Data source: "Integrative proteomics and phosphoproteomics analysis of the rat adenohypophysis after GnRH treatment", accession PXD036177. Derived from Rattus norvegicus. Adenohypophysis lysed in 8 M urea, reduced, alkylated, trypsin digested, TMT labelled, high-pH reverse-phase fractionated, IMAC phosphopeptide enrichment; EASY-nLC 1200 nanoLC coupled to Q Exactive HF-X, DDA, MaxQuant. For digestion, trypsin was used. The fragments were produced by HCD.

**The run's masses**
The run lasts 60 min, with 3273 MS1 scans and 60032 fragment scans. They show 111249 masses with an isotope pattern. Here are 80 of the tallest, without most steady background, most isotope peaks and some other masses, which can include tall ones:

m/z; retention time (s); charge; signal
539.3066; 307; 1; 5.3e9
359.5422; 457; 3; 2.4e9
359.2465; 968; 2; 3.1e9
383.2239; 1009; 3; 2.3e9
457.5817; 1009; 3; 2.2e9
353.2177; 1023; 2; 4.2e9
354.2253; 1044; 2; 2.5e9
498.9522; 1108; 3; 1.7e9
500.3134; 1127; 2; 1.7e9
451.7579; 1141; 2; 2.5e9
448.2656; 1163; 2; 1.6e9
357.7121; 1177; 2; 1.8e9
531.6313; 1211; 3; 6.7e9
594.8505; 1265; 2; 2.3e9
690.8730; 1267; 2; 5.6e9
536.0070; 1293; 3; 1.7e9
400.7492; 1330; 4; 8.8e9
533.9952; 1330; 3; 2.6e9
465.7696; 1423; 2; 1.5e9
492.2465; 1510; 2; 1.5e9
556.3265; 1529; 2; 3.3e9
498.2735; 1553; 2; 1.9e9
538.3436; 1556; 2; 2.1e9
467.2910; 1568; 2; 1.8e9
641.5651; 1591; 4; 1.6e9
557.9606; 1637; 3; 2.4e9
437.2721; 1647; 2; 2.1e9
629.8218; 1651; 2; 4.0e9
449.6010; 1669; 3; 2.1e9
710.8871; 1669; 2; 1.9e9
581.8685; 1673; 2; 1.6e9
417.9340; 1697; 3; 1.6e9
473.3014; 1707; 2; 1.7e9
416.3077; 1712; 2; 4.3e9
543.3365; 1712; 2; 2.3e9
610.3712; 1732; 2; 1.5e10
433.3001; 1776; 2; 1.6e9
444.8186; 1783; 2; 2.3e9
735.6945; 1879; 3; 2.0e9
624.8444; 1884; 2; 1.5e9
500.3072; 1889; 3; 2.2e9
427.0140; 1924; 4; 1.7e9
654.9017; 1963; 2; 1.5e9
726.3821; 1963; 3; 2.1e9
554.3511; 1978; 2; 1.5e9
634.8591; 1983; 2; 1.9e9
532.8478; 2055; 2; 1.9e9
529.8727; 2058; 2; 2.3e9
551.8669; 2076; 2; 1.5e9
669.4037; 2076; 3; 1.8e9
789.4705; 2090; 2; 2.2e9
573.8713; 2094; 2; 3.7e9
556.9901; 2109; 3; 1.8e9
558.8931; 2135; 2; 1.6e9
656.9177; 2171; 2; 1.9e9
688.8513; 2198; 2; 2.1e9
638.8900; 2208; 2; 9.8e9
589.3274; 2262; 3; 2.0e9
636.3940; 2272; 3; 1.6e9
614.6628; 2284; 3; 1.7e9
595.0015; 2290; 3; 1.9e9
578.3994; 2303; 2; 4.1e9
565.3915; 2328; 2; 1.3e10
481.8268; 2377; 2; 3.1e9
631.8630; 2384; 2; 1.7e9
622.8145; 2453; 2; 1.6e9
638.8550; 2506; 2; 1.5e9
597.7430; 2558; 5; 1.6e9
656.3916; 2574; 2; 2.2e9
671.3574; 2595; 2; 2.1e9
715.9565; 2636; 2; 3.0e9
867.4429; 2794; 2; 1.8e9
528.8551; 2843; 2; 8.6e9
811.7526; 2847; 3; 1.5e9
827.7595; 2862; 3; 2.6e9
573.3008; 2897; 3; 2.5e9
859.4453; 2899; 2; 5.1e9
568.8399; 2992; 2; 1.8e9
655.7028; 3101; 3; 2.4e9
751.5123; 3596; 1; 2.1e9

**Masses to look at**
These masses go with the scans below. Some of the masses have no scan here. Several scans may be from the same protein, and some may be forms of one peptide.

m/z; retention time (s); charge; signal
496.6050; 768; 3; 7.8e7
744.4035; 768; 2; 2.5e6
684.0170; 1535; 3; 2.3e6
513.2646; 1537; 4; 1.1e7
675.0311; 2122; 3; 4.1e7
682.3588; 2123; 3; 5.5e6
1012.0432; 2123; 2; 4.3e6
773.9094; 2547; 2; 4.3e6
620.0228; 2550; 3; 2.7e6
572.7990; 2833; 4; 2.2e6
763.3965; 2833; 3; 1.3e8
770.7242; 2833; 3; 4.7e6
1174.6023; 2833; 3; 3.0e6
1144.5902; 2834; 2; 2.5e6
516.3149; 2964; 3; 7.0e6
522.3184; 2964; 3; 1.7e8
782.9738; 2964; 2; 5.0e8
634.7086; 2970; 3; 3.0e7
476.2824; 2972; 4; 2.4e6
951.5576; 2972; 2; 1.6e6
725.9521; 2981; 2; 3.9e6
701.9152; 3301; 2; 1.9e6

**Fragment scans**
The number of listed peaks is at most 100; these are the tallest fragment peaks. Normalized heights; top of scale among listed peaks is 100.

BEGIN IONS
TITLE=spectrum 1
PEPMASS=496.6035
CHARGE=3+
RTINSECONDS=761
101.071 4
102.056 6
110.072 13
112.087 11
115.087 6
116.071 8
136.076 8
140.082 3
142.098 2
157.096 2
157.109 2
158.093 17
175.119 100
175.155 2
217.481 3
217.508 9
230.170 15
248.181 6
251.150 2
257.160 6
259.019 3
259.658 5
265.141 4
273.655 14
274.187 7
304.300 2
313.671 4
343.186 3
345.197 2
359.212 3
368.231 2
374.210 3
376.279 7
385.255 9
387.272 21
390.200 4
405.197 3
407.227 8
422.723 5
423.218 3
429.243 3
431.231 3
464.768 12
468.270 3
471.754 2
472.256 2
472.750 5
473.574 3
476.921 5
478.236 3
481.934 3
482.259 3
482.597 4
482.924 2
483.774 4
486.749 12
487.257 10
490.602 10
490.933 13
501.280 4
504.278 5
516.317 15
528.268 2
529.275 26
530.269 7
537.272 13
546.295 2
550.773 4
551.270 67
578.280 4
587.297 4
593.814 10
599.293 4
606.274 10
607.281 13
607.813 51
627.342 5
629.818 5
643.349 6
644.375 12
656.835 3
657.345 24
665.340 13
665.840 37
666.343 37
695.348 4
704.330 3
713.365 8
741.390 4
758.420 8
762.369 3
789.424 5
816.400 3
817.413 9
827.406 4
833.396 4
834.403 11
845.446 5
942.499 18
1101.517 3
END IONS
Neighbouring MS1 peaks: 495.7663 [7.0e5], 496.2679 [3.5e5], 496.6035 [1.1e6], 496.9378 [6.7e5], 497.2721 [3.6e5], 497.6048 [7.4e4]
Marked peaks: 175.119 y1 +R, 274.187 y2 +V, 387.272 y3 +L, 516.317 y4 +E, 644.375 y5 +Q, 758.420 y6 +N, 845.446 y7 +S, 942.499 y8 +P, 471.754 y8^2+, 390.200 b1 +(+229.16)-C(+57.02), 546.295 b2 +R, 273.655 b2^2+, 643.349 b3 +P, 422.723 b5^2+ +SN, 486.749 b6^2+ +Q, 1101.517 b7 +E, 551.270 b7^2+, 607.813 b8^2+ +L, 657.345 b9^2+ +V, 157.109 y1-H2O, 158.093 y1-NH3, 257.160 y2-NH3, 627.342 y5-NH3, 741.390 y6-NH3, 529.275 b2-NH3, 265.141 b2-NH3^2+, 313.671 b3-NH3^2+, 713.365 b4-NH3, 827.406 b5-NH3, 478.236 b6-NH3^2+, 599.293 b8-NH3^2+, 490.602 precursor-H2O^3+, 490.933 precursor-NH3^3+, 101.071 imm Q, 102.056 imm E, 112.087 imm R-NH3, 230.170 tag ion, 472.256 y8^2+ M+1
Proposed sequence: (+229.16)-C(+57.02)RPSNQELVR
Estimated probability: 99%
Protein: Heparan sulfate proteoglycan 2 (Hspg2, F1LTJ5)

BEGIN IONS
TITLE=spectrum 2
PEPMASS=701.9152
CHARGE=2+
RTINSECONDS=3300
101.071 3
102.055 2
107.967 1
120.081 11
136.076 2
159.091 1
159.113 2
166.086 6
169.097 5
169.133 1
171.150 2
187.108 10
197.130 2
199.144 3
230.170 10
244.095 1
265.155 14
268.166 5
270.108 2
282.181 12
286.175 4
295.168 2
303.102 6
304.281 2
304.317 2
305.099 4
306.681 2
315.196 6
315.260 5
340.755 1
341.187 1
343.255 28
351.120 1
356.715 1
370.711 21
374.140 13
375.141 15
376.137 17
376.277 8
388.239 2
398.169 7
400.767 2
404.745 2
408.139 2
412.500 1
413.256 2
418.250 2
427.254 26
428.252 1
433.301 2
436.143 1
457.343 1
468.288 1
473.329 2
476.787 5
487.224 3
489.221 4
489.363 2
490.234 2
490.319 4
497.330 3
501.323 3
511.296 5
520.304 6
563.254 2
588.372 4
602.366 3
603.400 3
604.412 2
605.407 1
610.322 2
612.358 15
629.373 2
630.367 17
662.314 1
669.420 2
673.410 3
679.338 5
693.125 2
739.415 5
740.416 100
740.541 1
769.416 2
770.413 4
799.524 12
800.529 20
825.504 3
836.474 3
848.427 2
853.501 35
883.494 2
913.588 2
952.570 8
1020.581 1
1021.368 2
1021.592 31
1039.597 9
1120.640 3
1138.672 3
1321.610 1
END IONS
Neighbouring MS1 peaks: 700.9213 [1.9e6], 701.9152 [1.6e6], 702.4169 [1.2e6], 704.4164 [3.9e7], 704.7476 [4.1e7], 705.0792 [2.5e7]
Marked peaks: 166.086 y1 +F, 265.155 y2 +V, 343.255 b1 +(+229.16)-I, 497.330 b3 +PG, 612.358 b4 +D, 740.416 b5 +Q, 853.501 b6 +I, 952.570 b7 +V, 1039.597 b8 +S, 1138.672 b9 +V, 836.474 b6-NH3, 1021.592 b8-H2O, 315.260 a1, 825.504 a6, 159.113 int(VS-CO), 169.097 int(VS-H2O), 171.150 int(VV-CO), 187.108 int(VS), 199.144 int(VV), 244.095 int(DQ), 268.166 int(VSV-H2O), 270.108 int(PGD), 286.175 int(VSV), 398.169 int(PGDQ), 428.252 int(QIVS), 610.322 int(PGDQIV), 101.071 imm Q, 120.081 imm F, 230.170 tag ion
Proposed sequence: (+229.16)-IPGDQIVSVVF
Estimated probability: 99%
Protein: Heparan sulfate proteoglycan 2 (Hspg2, F1LTJ5)

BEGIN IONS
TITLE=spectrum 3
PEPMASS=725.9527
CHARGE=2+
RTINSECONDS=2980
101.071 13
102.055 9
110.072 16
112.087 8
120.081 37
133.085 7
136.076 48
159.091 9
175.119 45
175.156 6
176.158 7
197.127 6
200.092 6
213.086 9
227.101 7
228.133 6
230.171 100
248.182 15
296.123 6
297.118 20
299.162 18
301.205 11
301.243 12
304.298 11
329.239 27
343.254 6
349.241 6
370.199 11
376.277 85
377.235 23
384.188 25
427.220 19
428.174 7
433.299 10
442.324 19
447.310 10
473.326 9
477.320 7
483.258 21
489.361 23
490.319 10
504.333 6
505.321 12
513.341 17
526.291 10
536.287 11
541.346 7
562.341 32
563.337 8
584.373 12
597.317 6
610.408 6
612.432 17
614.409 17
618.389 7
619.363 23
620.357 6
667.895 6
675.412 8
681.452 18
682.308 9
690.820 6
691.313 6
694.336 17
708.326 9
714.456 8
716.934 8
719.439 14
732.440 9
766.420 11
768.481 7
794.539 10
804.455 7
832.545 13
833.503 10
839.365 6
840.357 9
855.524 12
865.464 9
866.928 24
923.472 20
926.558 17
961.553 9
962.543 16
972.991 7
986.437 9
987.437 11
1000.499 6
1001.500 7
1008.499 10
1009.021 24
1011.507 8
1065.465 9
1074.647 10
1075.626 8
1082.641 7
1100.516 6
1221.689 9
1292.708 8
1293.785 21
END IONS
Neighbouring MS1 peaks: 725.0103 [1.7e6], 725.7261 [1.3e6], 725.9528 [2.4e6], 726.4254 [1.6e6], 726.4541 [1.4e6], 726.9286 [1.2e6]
Marked peaks: 376.277 y1 +K(+229.16), 489.361 y2 +L, 719.439 y4 +TE, 832.545 y5 +L, 1074.647 y7 +LE, 377.235 b1 +(+229.16)-F, 490.319 b2 +L, 619.363 b3 +E, 732.440 b4 +L, 833.503 b5 +T, 962.543 b6 +E, 1075.626 b7 +L, 349.241 a1, 716.934 precursor-H2O^2+, 102.055 imm E, 120.081 imm F, 230.171 tag ion
Proposed sequence: (+229.16)-FLELTELK(+229.16)
Estimated probability: 99%
Protein: V-type proton ATPase 116 kDa subunit a 1 (Atp6v0a1, P25286)

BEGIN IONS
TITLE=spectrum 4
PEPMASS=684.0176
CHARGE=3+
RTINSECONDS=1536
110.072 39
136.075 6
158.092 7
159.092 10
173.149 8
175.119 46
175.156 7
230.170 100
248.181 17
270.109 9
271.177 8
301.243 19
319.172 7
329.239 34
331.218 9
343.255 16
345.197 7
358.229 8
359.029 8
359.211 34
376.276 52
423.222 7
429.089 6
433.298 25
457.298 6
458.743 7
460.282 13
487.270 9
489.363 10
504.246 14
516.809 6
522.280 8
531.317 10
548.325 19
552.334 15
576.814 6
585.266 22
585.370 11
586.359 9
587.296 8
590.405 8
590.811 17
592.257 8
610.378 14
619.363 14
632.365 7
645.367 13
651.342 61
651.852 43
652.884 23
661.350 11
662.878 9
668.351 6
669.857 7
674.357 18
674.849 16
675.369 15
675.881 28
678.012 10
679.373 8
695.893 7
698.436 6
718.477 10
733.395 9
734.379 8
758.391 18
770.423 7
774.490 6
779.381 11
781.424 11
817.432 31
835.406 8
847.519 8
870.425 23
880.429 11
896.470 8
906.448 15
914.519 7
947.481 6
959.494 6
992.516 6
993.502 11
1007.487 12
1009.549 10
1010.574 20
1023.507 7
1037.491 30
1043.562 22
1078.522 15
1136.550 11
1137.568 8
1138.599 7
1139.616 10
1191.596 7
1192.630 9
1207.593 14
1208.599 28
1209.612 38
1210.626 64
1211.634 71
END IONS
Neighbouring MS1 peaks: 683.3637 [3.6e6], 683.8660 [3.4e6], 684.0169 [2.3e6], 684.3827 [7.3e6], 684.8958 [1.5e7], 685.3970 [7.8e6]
Marked peaks: 175.119 y1 +R, 319.172 y3 +SG, 585.266 y5 +HE, 870.425 y7 +WV, 1007.487 y8 +H, 504.246 y8^2+, 358.229 b1 +(+229.16)-Q, 457.298 b2 +V, 698.436 b4 +QL, 914.519 b6 +SE, 1043.562 b7 +E, 590.811 b8^2+ +H, 733.395 b10^2+ +WV, 158.092 y1-NH3, 674.849 b9-H2O^2+, 678.012 precursor-H2O^3+, 110.072 imm H, 159.092 imm W, 230.170 tag ion
Proposed sequence: (+229.16)-QVQLSEEHWVHESGR
Estimated probability: 99%
Protein: Heparan sulfate proteoglycan 2 (Hspg2, F1LTJ5)

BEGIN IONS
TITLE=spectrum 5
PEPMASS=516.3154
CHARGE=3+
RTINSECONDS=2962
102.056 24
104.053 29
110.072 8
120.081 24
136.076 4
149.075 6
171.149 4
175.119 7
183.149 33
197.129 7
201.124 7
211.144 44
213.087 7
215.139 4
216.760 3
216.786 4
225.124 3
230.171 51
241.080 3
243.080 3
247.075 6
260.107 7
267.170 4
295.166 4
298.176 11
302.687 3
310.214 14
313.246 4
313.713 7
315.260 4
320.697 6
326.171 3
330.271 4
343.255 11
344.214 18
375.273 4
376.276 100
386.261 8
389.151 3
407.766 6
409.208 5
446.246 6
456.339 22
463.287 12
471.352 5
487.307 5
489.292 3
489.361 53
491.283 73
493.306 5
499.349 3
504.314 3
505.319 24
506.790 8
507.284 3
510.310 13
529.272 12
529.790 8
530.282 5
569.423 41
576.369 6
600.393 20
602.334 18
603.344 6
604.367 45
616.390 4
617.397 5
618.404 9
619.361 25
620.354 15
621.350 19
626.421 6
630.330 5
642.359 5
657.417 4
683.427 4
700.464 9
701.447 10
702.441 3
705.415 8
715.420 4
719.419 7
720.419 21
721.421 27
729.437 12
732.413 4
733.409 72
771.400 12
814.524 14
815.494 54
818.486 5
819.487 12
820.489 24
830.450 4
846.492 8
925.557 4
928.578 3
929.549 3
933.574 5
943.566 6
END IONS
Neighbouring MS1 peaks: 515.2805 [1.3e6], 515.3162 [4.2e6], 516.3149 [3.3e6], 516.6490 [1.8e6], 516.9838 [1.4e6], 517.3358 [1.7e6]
Marked peaks: 376.276 y1 +K(+229.16), 489.361 y2 +L, 618.404 y3 +E, 701.447 y4 +T(-18.01), 814.524 y5 +L, 407.766 y5^2+, 943.566 y6 +E, 344.214 b1 +(+229.16)-N, 491.283 b2 +F, 604.367 b3 +L, 733.409 b4 +E, 846.492 b5 +L, 471.352 y2-H2O, 600.393 y3-H2O, 683.427 y4-H2O, 925.557 y6-H2O, 463.287 a2, 576.369 a3, 705.415 a4, 510.310 precursor-H2O^3+, 326.171 int(ELT(-18.01)), 102.056 imm E, 120.081 imm F, 230.171 tag ion
Proposed sequence: (+229.16)-NFLELT(-18.01)ELK(+229.16)
Estimated probability: 85%
Also possible: other, probability 15%
Protein: V-type proton ATPase 116 kDa subunit a 1 (Atp6v0a1, P25286)

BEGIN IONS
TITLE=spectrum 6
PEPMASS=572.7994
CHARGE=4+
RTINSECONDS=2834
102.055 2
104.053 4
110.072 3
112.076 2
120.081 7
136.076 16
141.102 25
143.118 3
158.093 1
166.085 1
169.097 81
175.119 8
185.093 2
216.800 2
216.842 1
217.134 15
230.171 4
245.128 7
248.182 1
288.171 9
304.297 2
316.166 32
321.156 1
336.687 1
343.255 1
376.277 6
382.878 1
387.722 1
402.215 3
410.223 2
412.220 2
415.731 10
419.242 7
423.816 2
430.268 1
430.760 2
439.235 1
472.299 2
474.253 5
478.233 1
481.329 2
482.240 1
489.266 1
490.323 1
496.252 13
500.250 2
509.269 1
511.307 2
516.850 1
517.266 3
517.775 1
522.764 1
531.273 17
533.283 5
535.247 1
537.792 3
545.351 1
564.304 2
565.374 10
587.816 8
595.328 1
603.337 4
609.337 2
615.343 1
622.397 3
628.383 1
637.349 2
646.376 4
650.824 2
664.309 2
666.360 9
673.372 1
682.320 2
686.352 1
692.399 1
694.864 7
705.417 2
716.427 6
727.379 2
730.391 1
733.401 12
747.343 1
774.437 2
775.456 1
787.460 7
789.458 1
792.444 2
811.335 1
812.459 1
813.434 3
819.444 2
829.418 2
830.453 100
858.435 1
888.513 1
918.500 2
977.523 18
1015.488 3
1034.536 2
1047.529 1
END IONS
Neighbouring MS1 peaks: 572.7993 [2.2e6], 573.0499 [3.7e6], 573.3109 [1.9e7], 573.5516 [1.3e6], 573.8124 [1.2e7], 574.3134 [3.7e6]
Marked peaks: 175.119 y1 +R, 439.235 y3 +TY, 496.252 y4 +G, 609.337 y5 +I, 666.360 y6 +G, 829.418 y7 +Y, 1015.488 y9 +DA, 615.343 b3 +(+229.16)-FTH, 336.687 b4^2+ +G, 819.444 b5 +F, 410.223 b5^2+, 474.253 b6^2+ +Q, 531.273 b7^2+ +N, 587.816 b8^2+ +I, 637.349 b9^2+ +V, 694.864 b10^2+ +D, 730.391 b11^2+ +A, 158.093 y1-NH3, 321.156 y2-NH3, 522.764 b7-NH3^2+, 686.352 b10-NH3^2+, 110.072 imm H, 120.081 imm F, 136.076 imm Y, 230.171 tag ion
Proposed sequence: (+229.16)-FTHGFQNIVDAYGIGTYR
Estimated probability: 99%
Protein: V-type proton ATPase 116 kDa subunit a 1 (Atp6v0a1, P25286)
Probable second peptide in the scan: (+229.16)-LEMIAMENPADLK(+229.16)K(+229.16), charge 4, m/z 573.34; its peaks: 376.277 y1, 472.299 b2, 603.337 b3, 716.427 b4, 787.460 b5, 918.500 b6

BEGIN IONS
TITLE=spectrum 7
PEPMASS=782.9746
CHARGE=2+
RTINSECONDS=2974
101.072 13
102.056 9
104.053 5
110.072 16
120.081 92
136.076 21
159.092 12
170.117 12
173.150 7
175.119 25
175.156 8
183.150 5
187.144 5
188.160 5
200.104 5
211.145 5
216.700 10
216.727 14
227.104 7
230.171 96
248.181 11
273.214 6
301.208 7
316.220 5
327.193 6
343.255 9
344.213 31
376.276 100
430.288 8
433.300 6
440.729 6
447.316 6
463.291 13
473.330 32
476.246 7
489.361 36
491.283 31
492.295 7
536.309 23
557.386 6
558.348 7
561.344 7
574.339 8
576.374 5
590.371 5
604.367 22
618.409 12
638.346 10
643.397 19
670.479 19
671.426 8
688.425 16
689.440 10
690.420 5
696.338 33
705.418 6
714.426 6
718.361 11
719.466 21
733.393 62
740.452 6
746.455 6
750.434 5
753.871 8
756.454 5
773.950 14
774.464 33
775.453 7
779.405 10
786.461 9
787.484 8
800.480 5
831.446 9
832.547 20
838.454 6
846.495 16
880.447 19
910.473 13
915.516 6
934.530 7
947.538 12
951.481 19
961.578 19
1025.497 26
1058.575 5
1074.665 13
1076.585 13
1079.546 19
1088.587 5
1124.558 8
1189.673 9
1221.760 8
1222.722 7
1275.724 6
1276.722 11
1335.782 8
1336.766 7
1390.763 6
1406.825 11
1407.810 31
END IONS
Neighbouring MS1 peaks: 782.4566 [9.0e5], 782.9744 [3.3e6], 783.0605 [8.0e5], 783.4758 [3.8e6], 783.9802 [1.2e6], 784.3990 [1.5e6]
Relative to scan 5, this peptide measures about 18.01 Da heavier. Shared peaks include scan 5's b1, b2, b3, b5, y1, y2 and y3. Shifted by that mass: scan 5's y6 to 961.578.
Marked peaks: 376.276 y1 +K(+229.16), 489.361 y2 +L, 618.409 y3 +E, 961.578 y6 +ELT, 1074.665 y7 +L, 344.213 b1 +(+229.16)-N, 491.283 b2 +F, 604.367 b3 +L, 846.495 b5 +EL, 947.538 b6 +T, 1076.585 b7 +E, 1189.673 b8 +L, 1058.575 b7-H2O, 316.220 a1, 463.291 a2, 576.374 a3, 774.464 precursor-NH3^2+, 102.056 imm E, 120.081 imm F, 230.171 tag ion
Proposed sequence: (+229.16)-NFLELTELK(+229.16)
Estimated probability: 99%
Protein: V-type proton ATPase 116 kDa subunit a 1 (Atp6v0a1, P25286)

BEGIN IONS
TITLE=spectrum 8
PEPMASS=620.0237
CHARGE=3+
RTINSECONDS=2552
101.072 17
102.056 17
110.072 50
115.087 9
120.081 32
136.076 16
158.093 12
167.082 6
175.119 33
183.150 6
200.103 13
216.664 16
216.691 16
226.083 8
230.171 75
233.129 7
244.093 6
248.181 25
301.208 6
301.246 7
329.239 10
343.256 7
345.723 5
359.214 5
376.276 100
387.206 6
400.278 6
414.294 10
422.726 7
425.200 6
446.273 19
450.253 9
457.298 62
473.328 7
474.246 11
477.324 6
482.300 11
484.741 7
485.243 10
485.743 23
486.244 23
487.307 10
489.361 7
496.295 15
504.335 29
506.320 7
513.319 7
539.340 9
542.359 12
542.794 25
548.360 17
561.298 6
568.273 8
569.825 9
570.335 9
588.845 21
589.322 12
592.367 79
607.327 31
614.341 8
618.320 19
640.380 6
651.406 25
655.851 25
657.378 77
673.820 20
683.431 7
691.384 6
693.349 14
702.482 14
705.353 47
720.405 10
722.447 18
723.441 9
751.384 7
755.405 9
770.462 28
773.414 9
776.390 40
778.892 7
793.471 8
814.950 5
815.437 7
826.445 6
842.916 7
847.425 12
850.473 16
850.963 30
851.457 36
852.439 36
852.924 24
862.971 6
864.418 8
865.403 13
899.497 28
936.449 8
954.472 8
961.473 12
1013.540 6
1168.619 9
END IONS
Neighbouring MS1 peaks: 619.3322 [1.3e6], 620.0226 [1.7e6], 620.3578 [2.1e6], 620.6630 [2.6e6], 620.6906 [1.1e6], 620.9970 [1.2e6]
Marked peaks: 376.276 y1 +K(+229.16), 477.324 y2 +T, 548.360 y3 +A, 720.405 y5 +GD, 1168.619 y9, 345.723 b2^2+ +(+229.16)-CK(+229.16), 496.295 b5^2+ +PGF, 569.825 b6^2+ +F, 655.851 b8^2+ +GD, 770.462 b3-NH3, 614.341 precursor-NH3^3+, 120.081 imm F, 230.171 tag ion
Proposed sequence: (+229.16)-CK(+229.16)PGFFGDATK(+229.16)
Estimated probability: 99%
Protein: Heparan sulfate proteoglycan 2 (Hspg2, F1LTJ5)

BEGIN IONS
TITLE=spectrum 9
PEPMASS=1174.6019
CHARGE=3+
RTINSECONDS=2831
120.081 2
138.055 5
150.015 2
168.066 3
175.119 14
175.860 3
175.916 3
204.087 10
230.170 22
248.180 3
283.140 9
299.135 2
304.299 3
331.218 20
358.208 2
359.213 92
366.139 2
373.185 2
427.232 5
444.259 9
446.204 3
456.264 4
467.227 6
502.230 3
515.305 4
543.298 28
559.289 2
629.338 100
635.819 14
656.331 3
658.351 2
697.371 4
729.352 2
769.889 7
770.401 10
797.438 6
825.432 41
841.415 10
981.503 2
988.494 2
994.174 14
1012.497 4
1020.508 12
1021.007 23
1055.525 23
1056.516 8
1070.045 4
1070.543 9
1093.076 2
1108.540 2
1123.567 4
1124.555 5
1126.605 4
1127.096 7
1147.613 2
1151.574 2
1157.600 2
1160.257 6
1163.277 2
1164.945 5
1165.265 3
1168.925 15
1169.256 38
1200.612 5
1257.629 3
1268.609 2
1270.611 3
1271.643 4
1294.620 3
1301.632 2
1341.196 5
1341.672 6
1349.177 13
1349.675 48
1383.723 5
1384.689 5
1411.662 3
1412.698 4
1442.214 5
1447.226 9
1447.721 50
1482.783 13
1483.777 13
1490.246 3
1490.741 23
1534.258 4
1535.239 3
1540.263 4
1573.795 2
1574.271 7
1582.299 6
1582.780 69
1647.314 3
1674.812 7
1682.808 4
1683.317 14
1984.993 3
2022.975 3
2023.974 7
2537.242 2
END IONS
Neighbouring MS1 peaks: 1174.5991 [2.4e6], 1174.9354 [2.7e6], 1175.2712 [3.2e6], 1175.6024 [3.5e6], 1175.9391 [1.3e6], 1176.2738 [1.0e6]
Marked peaks: 175.119 y1 +R, 444.259 y4 +PAT, 629.338 y6 +GQ, 841.415 y8 +PD, 656.331 y11^2+ +WQR, 769.889 y13^2+ +QV, 1020.508 y17^2+, 1070.045 y18^2+ +V, 1349.177 y23^2+, 1490.246 y26^2+ +PGQ, 1582.299 y28^2+ +PS, 359.213 b1 +(+229.16)-E, 456.264 b2 +P, 543.298 b3 +S, 697.371 b5 +PG, 825.432 b6 +Q, 1123.567 b9 +PSN, 1270.611 b10 +F, 1383.723 b11 +I, 1482.783 b12 +V, 1341.196 b21^2+, 1447.226 b23^2+ +PD, 427.232 y4-NH3, 1108.540 y10-NH3, 1294.620 y11-NH3, 2022.975 y17-NH3, 1573.795 y28-NH3^2+, 331.218 a1, 515.305 a3, 797.438 a6, 1168.925 precursor-NH3^3+, 283.140 int(PGQ), 299.135 int(PSN), 373.185 int(PFQ), 446.204 int(PSNF), 467.227 int(PSPGQ), 502.230 int(PFQE), 559.289 int(PSNFI), 729.352 int(PFQEQV), 120.081 imm F, 230.170 tag ion, 1021.007 y17^2+ M+1, 1070.543 y18^2+ M+1, 1169.256 precursor-NH3^3+ M+1, 1483.777 b12 M+1, 2023.974 y17-NH3 M+1
Proposed sequence: (+229.16)-EPSPGQPSNFIVPFQEQVWQRPDGQPATR
Estimated probability: 99%
Protein: Heparan sulfate proteoglycan 2 (Hspg2, F1LTJ5)

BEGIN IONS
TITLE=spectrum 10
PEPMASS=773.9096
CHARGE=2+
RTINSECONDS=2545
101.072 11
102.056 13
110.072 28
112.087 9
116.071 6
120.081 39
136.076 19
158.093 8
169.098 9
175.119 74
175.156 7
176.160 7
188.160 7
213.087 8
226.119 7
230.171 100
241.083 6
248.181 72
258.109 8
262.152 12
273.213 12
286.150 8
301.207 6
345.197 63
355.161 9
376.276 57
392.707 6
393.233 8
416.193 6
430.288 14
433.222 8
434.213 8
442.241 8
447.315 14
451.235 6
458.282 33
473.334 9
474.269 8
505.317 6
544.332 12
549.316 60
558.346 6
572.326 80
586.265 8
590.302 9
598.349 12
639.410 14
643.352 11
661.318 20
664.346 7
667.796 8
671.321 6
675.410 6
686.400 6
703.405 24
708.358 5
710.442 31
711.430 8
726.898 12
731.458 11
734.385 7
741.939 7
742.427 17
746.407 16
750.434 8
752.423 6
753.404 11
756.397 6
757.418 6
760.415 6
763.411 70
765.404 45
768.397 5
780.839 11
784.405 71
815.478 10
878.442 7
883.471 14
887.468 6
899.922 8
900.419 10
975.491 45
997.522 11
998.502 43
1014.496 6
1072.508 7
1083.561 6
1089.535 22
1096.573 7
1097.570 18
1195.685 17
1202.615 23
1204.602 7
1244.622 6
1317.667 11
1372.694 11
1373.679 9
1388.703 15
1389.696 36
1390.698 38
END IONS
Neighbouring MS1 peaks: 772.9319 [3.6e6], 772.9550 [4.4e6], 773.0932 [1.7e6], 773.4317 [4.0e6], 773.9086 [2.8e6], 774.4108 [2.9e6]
Marked peaks: 175.119 y1 +R, 549.316 y4 +VFQ, 664.346 y5 +N(+0.98), 763.411 y6 +V, 878.442 y7 +D, 975.491 y8 +P, 1089.535 y9 +N, 1202.615 y10 +L, 345.197 b1 +(+229.16)-D, 458.282 b2 +L, 572.326 b3 +N, 784.405 b5 +PD, 883.471 b6 +V, 998.502 b7 +N(+0.98), 1097.570 b8 +V, 1372.694 b10 +FQ, 158.093 y1-NH3, 286.150 y2-NH3, 433.222 y3-NH3, 1072.508 y9-NH3, 430.288 a2, 544.332 a3, 213.087 int(PD), 101.072 imm Q, 112.087 imm R-NH3, 120.081 imm F, 230.171 tag ion
Proposed sequence: (+229.16)-DLNPDVN(+0.98)VFQR
Estimated probability: 99%
Protein: V-type proton ATPase 116 kDa subunit a 1 (Atp6v0a1, P25286)

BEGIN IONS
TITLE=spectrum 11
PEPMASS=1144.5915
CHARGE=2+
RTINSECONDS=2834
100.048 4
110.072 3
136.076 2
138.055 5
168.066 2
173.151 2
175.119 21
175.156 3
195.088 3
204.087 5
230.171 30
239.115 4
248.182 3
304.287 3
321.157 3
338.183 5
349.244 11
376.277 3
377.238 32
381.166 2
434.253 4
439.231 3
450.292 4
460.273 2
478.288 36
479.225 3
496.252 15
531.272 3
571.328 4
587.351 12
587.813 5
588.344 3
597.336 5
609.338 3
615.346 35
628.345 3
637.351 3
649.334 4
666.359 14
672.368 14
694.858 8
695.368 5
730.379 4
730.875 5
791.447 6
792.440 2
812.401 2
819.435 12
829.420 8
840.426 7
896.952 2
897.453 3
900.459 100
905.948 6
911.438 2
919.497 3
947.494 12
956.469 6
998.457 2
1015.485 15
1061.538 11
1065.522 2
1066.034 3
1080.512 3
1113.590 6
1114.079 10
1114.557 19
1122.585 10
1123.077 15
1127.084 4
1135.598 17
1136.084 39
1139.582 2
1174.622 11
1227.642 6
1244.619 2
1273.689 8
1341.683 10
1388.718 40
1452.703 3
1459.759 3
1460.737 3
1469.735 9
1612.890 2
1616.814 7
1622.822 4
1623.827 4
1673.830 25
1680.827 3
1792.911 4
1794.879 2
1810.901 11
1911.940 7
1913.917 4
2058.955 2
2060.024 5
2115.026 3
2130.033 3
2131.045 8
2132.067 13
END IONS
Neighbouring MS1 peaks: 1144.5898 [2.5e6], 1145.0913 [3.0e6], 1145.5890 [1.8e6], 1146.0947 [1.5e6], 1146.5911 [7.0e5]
The same neutral mass as scan 6, at another charge and at about the same time. The peaks in common include scan 6's b11^2+, y1, y3, y4, y5, y6, y7 and y9.
Marked peaks: 175.119 y1 +R, 338.183 y2 +Y, 439.231 y3 +T, 496.252 y4 +G, 609.338 y5 +I, 666.359 y6 +G, 829.420 y7 +Y, 900.459 y8 +A, 1015.485 y9 +D, 1114.557 y10 +V, 1227.642 y11 +I, 1341.683 y12 +N, 1469.735 y13 +Q, 1616.814 y14 +F, 1673.830 y15 +G, 1810.901 y16 +H, 905.948 y16^2+, 1911.940 y17 +T, 956.469 y17^2+, 377.238 b1 +(+229.16)-F, 478.288 b2 +T, 615.346 b3 +H, 672.368 b4 +G, 819.435 b5 +F, 947.494 b6 +Q, 1061.538 b7 +N, 1174.622 b8 +I, 1273.689 b9 +V, 637.351 b9^2+, 1388.718 b10 +D, 694.858 b10^2+, 1459.759 b11 +A, 730.379 b11^2+, 1622.822 b12 +Y, 840.426 b13^2+ +G, 1792.911 b14 +I, 321.157 y2-NH3, 479.225 y4-NH3, 649.334 y6-NH3, 812.401 y7-NH3, 998.457 y9-NH3, 1452.703 y13-NH3, 460.273 b2-H2O, 597.336 b3-H2O, 628.345 b9-H2O^2+, 349.244 a1, 450.292 a2, 587.351 a3, 919.497 a6, 1136.084 precursor-NH3^2+, 195.088 int(HG), 239.115 int(TH), 110.072 imm H, 136.076 imm Y, 230.171 tag ion, 730.875 b11^2+ M+1, 1623.827 b12 M+1
Proposed sequence: (+229.16)-FTHGFQNIVDAYGIGTYR
Estimated probability: 99%
Protein: V-type proton ATPase 116 kDa subunit a 1 (Atp6v0a1, P25286)

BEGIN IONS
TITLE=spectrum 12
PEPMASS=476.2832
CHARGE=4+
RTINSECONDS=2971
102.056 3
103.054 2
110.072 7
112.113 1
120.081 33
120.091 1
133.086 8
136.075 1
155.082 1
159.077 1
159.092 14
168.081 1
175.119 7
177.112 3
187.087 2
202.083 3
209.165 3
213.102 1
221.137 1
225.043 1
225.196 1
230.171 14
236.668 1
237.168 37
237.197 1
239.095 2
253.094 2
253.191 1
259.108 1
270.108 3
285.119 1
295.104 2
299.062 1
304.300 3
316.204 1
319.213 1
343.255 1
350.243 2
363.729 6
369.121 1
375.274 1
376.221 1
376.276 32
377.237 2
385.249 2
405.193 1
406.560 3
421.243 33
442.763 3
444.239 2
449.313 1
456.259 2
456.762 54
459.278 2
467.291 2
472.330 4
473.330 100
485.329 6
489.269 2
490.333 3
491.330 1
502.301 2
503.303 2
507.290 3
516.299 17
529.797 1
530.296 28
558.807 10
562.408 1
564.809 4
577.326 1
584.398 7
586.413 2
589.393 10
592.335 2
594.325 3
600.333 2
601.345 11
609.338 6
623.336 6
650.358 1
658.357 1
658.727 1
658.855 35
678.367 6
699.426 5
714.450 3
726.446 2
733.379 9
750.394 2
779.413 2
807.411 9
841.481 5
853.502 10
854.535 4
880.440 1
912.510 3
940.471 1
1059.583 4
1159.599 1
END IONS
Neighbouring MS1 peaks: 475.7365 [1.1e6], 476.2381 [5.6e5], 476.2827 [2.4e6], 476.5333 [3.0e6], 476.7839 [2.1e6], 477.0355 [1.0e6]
Marked peaks: 376.276 y1 +K(+229.16), 473.330 y2 +P, 237.168 y2^2+, 586.413 y3 +L, 377.237 b1 +(+229.16)-F, 589.393 b3 +LV, 726.446 b4 +H, 363.729 b4^2+, 841.481 b5 +D, 421.243 b5^2+, 912.510 b6 +A, 456.762 b6^2+, 1059.583 b7 +F, 530.296 b7^2+, 623.336 b8^2+ +W, 658.855 b9^2+ +A, 253.094 int(HD), 405.193 int(AFW), 110.072 imm H, 120.081 imm F, 159.092 imm W, 230.171 tag ion
Proposed sequence: (+229.16)-FLVHDAFWALPK(+229.16)
Estimated probability: 99%
Protein: Heparan sulfate proteoglycan 2 (Hspg2, F1LTJ5)

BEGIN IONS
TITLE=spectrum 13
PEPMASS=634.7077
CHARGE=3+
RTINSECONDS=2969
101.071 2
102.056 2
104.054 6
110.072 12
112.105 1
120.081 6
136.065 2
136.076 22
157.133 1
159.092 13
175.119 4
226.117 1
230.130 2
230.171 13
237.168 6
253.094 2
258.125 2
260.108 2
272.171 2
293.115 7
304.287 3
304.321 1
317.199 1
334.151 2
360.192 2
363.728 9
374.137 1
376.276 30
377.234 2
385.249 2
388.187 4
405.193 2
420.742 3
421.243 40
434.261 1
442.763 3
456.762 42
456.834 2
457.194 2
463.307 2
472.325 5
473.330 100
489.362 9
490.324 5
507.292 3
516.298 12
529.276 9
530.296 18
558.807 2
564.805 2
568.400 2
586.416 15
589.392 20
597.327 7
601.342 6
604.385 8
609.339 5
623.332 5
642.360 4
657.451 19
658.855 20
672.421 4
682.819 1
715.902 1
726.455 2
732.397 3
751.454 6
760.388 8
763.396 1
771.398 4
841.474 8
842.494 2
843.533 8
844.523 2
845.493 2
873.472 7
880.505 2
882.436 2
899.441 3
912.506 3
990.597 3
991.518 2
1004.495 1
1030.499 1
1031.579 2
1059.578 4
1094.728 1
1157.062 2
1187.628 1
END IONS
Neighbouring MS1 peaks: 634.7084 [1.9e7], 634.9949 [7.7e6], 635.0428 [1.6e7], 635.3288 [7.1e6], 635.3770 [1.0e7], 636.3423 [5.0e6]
Same neutral mass as scan 12, at another charge and at about the same time. Recurring here: that scan's b7, b7^2+, b8^2+, b9^2+, y1, y2, y2^2+ and y3.
Marked peaks: 376.276 y1 +K(+229.16), 473.330 y2 +P, 237.168 y2^2+, 586.416 y3 +L, 657.451 y4 +A, 843.533 y5 +W, 990.597 y6 +F, 377.234 b1 +(+229.16)-F, 490.324 b2 +L, 589.392 b3 +V, 726.455 b4 +H, 363.728 b4^2+, 841.474 b5 +D, 421.243 b5^2+, 912.506 b6 +A, 456.762 b6^2+, 1059.578 b7 +F, 530.296 b7^2+, 623.332 b8^2+ +W, 658.855 b9^2+ +A, 568.400 y3-H2O, 230.130 int(WA-CO), 253.094 int(HD), 258.125 int(WA), 405.193 int(AFW), 110.072 imm H, 120.081 imm F, 159.092 imm W, 230.171 tag ion
Proposed sequence: (+229.16)-FLVHDAFWALPK(+229.16)
Estimated probability: 99%
Protein: Heparan sulfate proteoglycan 2 (Hspg2, F1LTJ5)
Probable second peptide in the scan: (+229.16)-GFYYLMQELPQER, charge 3, m/z 634.99; its peaks: 175.119 y1, 434.261 b2, 529.276 y4, 597.327 b3, 642.360 y5, 760.388 b4, 771.398 y6, 873.472 b5, 1030.499 y8

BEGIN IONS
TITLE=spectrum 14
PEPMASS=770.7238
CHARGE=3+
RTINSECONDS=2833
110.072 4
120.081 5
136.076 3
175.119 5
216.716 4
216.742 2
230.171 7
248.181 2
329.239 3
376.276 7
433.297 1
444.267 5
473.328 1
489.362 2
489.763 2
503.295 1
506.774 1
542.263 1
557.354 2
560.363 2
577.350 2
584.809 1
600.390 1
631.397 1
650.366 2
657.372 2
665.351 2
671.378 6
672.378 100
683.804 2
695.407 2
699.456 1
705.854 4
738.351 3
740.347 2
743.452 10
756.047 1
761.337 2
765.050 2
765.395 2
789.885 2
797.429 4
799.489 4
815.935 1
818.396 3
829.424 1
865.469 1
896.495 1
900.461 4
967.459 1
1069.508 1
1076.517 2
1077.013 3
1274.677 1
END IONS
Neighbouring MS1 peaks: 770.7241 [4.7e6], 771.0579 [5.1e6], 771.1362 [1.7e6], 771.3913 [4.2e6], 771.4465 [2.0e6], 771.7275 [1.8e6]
Marked peaks: 175.119 y1 +R, 829.424 y7, 900.461 y8 +A, 967.459 y17^2+, 705.854 b10^2+, 765.050 precursor-NH3^3+, 110.072 imm H, 120.081 imm F, 136.076 imm Y, 230.171 tag ion
Proposed sequence: (+229.16)-FTHGFQNIVDAYGIGTYR with a sodium ion in place of a proton (+21.982 Da) (unlocalised)
Estimated probability: 40%
Also possible: other, probability 60%
Protein: V-type proton ATPase 116 kDa subunit a 1 (Atp6v0a1, P25286), if the peptide is right

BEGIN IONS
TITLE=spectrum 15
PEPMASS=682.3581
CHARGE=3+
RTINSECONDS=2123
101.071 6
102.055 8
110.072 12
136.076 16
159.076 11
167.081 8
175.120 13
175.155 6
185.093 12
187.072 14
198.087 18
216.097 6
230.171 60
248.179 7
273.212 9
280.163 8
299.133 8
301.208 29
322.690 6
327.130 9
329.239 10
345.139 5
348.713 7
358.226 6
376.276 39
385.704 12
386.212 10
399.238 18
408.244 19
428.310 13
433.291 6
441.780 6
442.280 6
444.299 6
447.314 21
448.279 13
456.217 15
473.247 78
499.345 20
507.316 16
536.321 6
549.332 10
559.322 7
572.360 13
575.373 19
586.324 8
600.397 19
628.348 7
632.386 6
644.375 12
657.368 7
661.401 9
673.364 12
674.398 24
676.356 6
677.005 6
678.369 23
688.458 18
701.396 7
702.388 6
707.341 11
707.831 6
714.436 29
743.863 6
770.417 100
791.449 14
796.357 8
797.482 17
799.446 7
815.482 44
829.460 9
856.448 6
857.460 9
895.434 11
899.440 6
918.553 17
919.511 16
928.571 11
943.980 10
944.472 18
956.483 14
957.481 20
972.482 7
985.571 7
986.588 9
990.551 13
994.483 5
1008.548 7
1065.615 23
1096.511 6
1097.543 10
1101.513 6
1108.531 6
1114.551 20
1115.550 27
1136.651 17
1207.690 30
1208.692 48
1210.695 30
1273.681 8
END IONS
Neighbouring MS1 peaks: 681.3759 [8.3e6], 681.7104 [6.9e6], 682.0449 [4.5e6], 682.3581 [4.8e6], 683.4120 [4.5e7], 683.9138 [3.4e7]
Marked peaks: none
Proposed sequence: no peptide assigned

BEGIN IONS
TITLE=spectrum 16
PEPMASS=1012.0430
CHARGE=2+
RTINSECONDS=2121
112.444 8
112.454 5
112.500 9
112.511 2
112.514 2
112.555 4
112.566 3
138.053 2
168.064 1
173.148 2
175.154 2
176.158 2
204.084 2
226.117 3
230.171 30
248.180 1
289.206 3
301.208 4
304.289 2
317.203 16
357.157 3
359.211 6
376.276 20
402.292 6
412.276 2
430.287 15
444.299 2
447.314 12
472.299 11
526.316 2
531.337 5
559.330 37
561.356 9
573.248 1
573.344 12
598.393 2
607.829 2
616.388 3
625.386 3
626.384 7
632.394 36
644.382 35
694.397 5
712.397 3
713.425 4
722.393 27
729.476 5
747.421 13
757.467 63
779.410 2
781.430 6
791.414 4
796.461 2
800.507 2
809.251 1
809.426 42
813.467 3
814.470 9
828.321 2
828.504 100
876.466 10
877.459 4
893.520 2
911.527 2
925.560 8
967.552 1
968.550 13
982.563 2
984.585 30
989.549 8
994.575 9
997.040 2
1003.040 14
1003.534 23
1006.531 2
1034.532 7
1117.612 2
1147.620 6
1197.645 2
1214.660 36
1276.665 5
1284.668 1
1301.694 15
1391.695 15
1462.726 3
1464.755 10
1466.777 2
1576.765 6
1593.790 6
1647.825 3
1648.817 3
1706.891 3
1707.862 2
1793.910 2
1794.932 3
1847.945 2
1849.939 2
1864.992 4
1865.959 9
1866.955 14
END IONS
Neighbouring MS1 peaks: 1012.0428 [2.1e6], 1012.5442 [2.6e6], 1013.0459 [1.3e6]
Marked peaks: 376.276 y1 +K(+229.16), 447.314 y2 +A, 561.356 y3 +N, 632.394 y4 +A, 747.421 y5 +D, 876.466 y6 +E, 989.549 y7 +L, 1117.612 y8 +Q, 1214.660 y9 +P, 607.829 y9^2+, 1301.694 y10 +S, 1464.755 y11 +Y, 1593.790 y12 +E, 1706.891 y13 +I, 317.203 b1 +(+229.16)-S, 430.287 b2 +I, 559.330 b3 +E, 722.393 b4 +Y, 809.426 b5 +S, 1034.532 b7 +PQ, 1147.620 b8 +L, 1276.665 b9 +E, 1391.695 b10 +D, 1462.726 b11 +A, 1576.765 b12 +N, 1284.668 y10-NH3, 412.276 b2-H2O, 791.414 b5-H2O, 289.206 a1, 402.292 a2, 531.337 a3, 694.397 a4, 781.430 a5, 1003.040 precursor-H2O^2+, 1003.534 precursor-NH3^2+, 226.117 int(PQ), 230.171 tag ion
Proposed sequence: (+229.16)-SIEYSPQLEDANAK(+229.16)
Estimated probability: 99%
Protein: Heparan sulfate proteoglycan 2 (Hspg2, F1LTJ5)

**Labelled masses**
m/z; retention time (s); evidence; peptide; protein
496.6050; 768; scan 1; (+229.16)-C(+57.02)RPSNQELVR; Hspg2
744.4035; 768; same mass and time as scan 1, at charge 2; (+229.16)-C(+57.02)RPSNQELVR; Hspg2
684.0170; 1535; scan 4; (+229.16)-QVQLSEEHWVHESGR; Hspg2
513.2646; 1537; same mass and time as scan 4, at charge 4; (+229.16)-QVQLSEEHWVHESGR; Hspg2
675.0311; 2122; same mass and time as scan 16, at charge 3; (+229.16)-SIEYSPQLEDANAK(+229.16); Hspg2
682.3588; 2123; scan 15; not assigned; -
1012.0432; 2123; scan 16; (+229.16)-SIEYSPQLEDANAK(+229.16); Hspg2
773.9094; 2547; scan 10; (+229.16)-DLNPDVN(+0.98)VFQR; Atp6v0a1
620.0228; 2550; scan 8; (+229.16)-CK(+229.16)PGFFGDATK(+229.16); Hspg2
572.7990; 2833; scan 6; (+229.16)-FTHGFQNIVDAYGIGTYR; Atp6v0a1
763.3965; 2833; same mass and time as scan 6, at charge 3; (+229.16)-FTHGFQNIVDAYGIGTYR; Atp6v0a1
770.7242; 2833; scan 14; (+229.16)-FTHGFQNIVDAYGIGTYR and a sodium ion in place of a proton (+21.982 Da), position not fixed by the fragments (only a guess); Atp6v0a1, if the peptide is right
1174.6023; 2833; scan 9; (+229.16)-EPSPGQPSNFIVPFQEQVWQRPDGQPATR; Hspg2
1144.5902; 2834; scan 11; (+229.16)-FTHGFQNIVDAYGIGTYR; Atp6v0a1
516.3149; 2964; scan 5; (+229.16)-NFLELT(-18.01)ELK(+229.16); Atp6v0a1
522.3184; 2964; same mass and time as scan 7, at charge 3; (+229.16)-NFLELTELK(+229.16); Atp6v0a1
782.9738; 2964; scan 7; (+229.16)-NFLELTELK(+229.16); Atp6v0a1
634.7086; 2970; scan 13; (+229.16)-FLVHDAFWALPK(+229.16); Hspg2
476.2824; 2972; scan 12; (+229.16)-FLVHDAFWALPK(+229.16); Hspg2
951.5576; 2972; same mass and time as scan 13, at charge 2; (+229.16)-FLVHDAFWALPK(+229.16); Hspg2
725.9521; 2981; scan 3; (+229.16)-FLELTELK(+229.16); Atp6v0a1
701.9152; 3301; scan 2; (+229.16)-IPGDQIVSVVF; Hspg2

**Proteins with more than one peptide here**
- Scans 1, 2, 4, 8, 9, 12, 13 and 16: 7 peptides of Heparan sulfate proteoglycan 2 (Hspg2, F1LTJ5). These scans cover residues 93-106, 126-136, 605-616, 677-691, 811-821, 885-894 and 1062-1090 of its 4408 residues.
- Scans 3, 5, 6, 7, 10 and 11: 4 peptides of V-type proton ATPase 116 kDa subunit a 1 (Atp6v0a1, P25286). These scans cover residues 39-49, 121-129 and 370-387 of its 838 residues. Scan 14 may belong here too.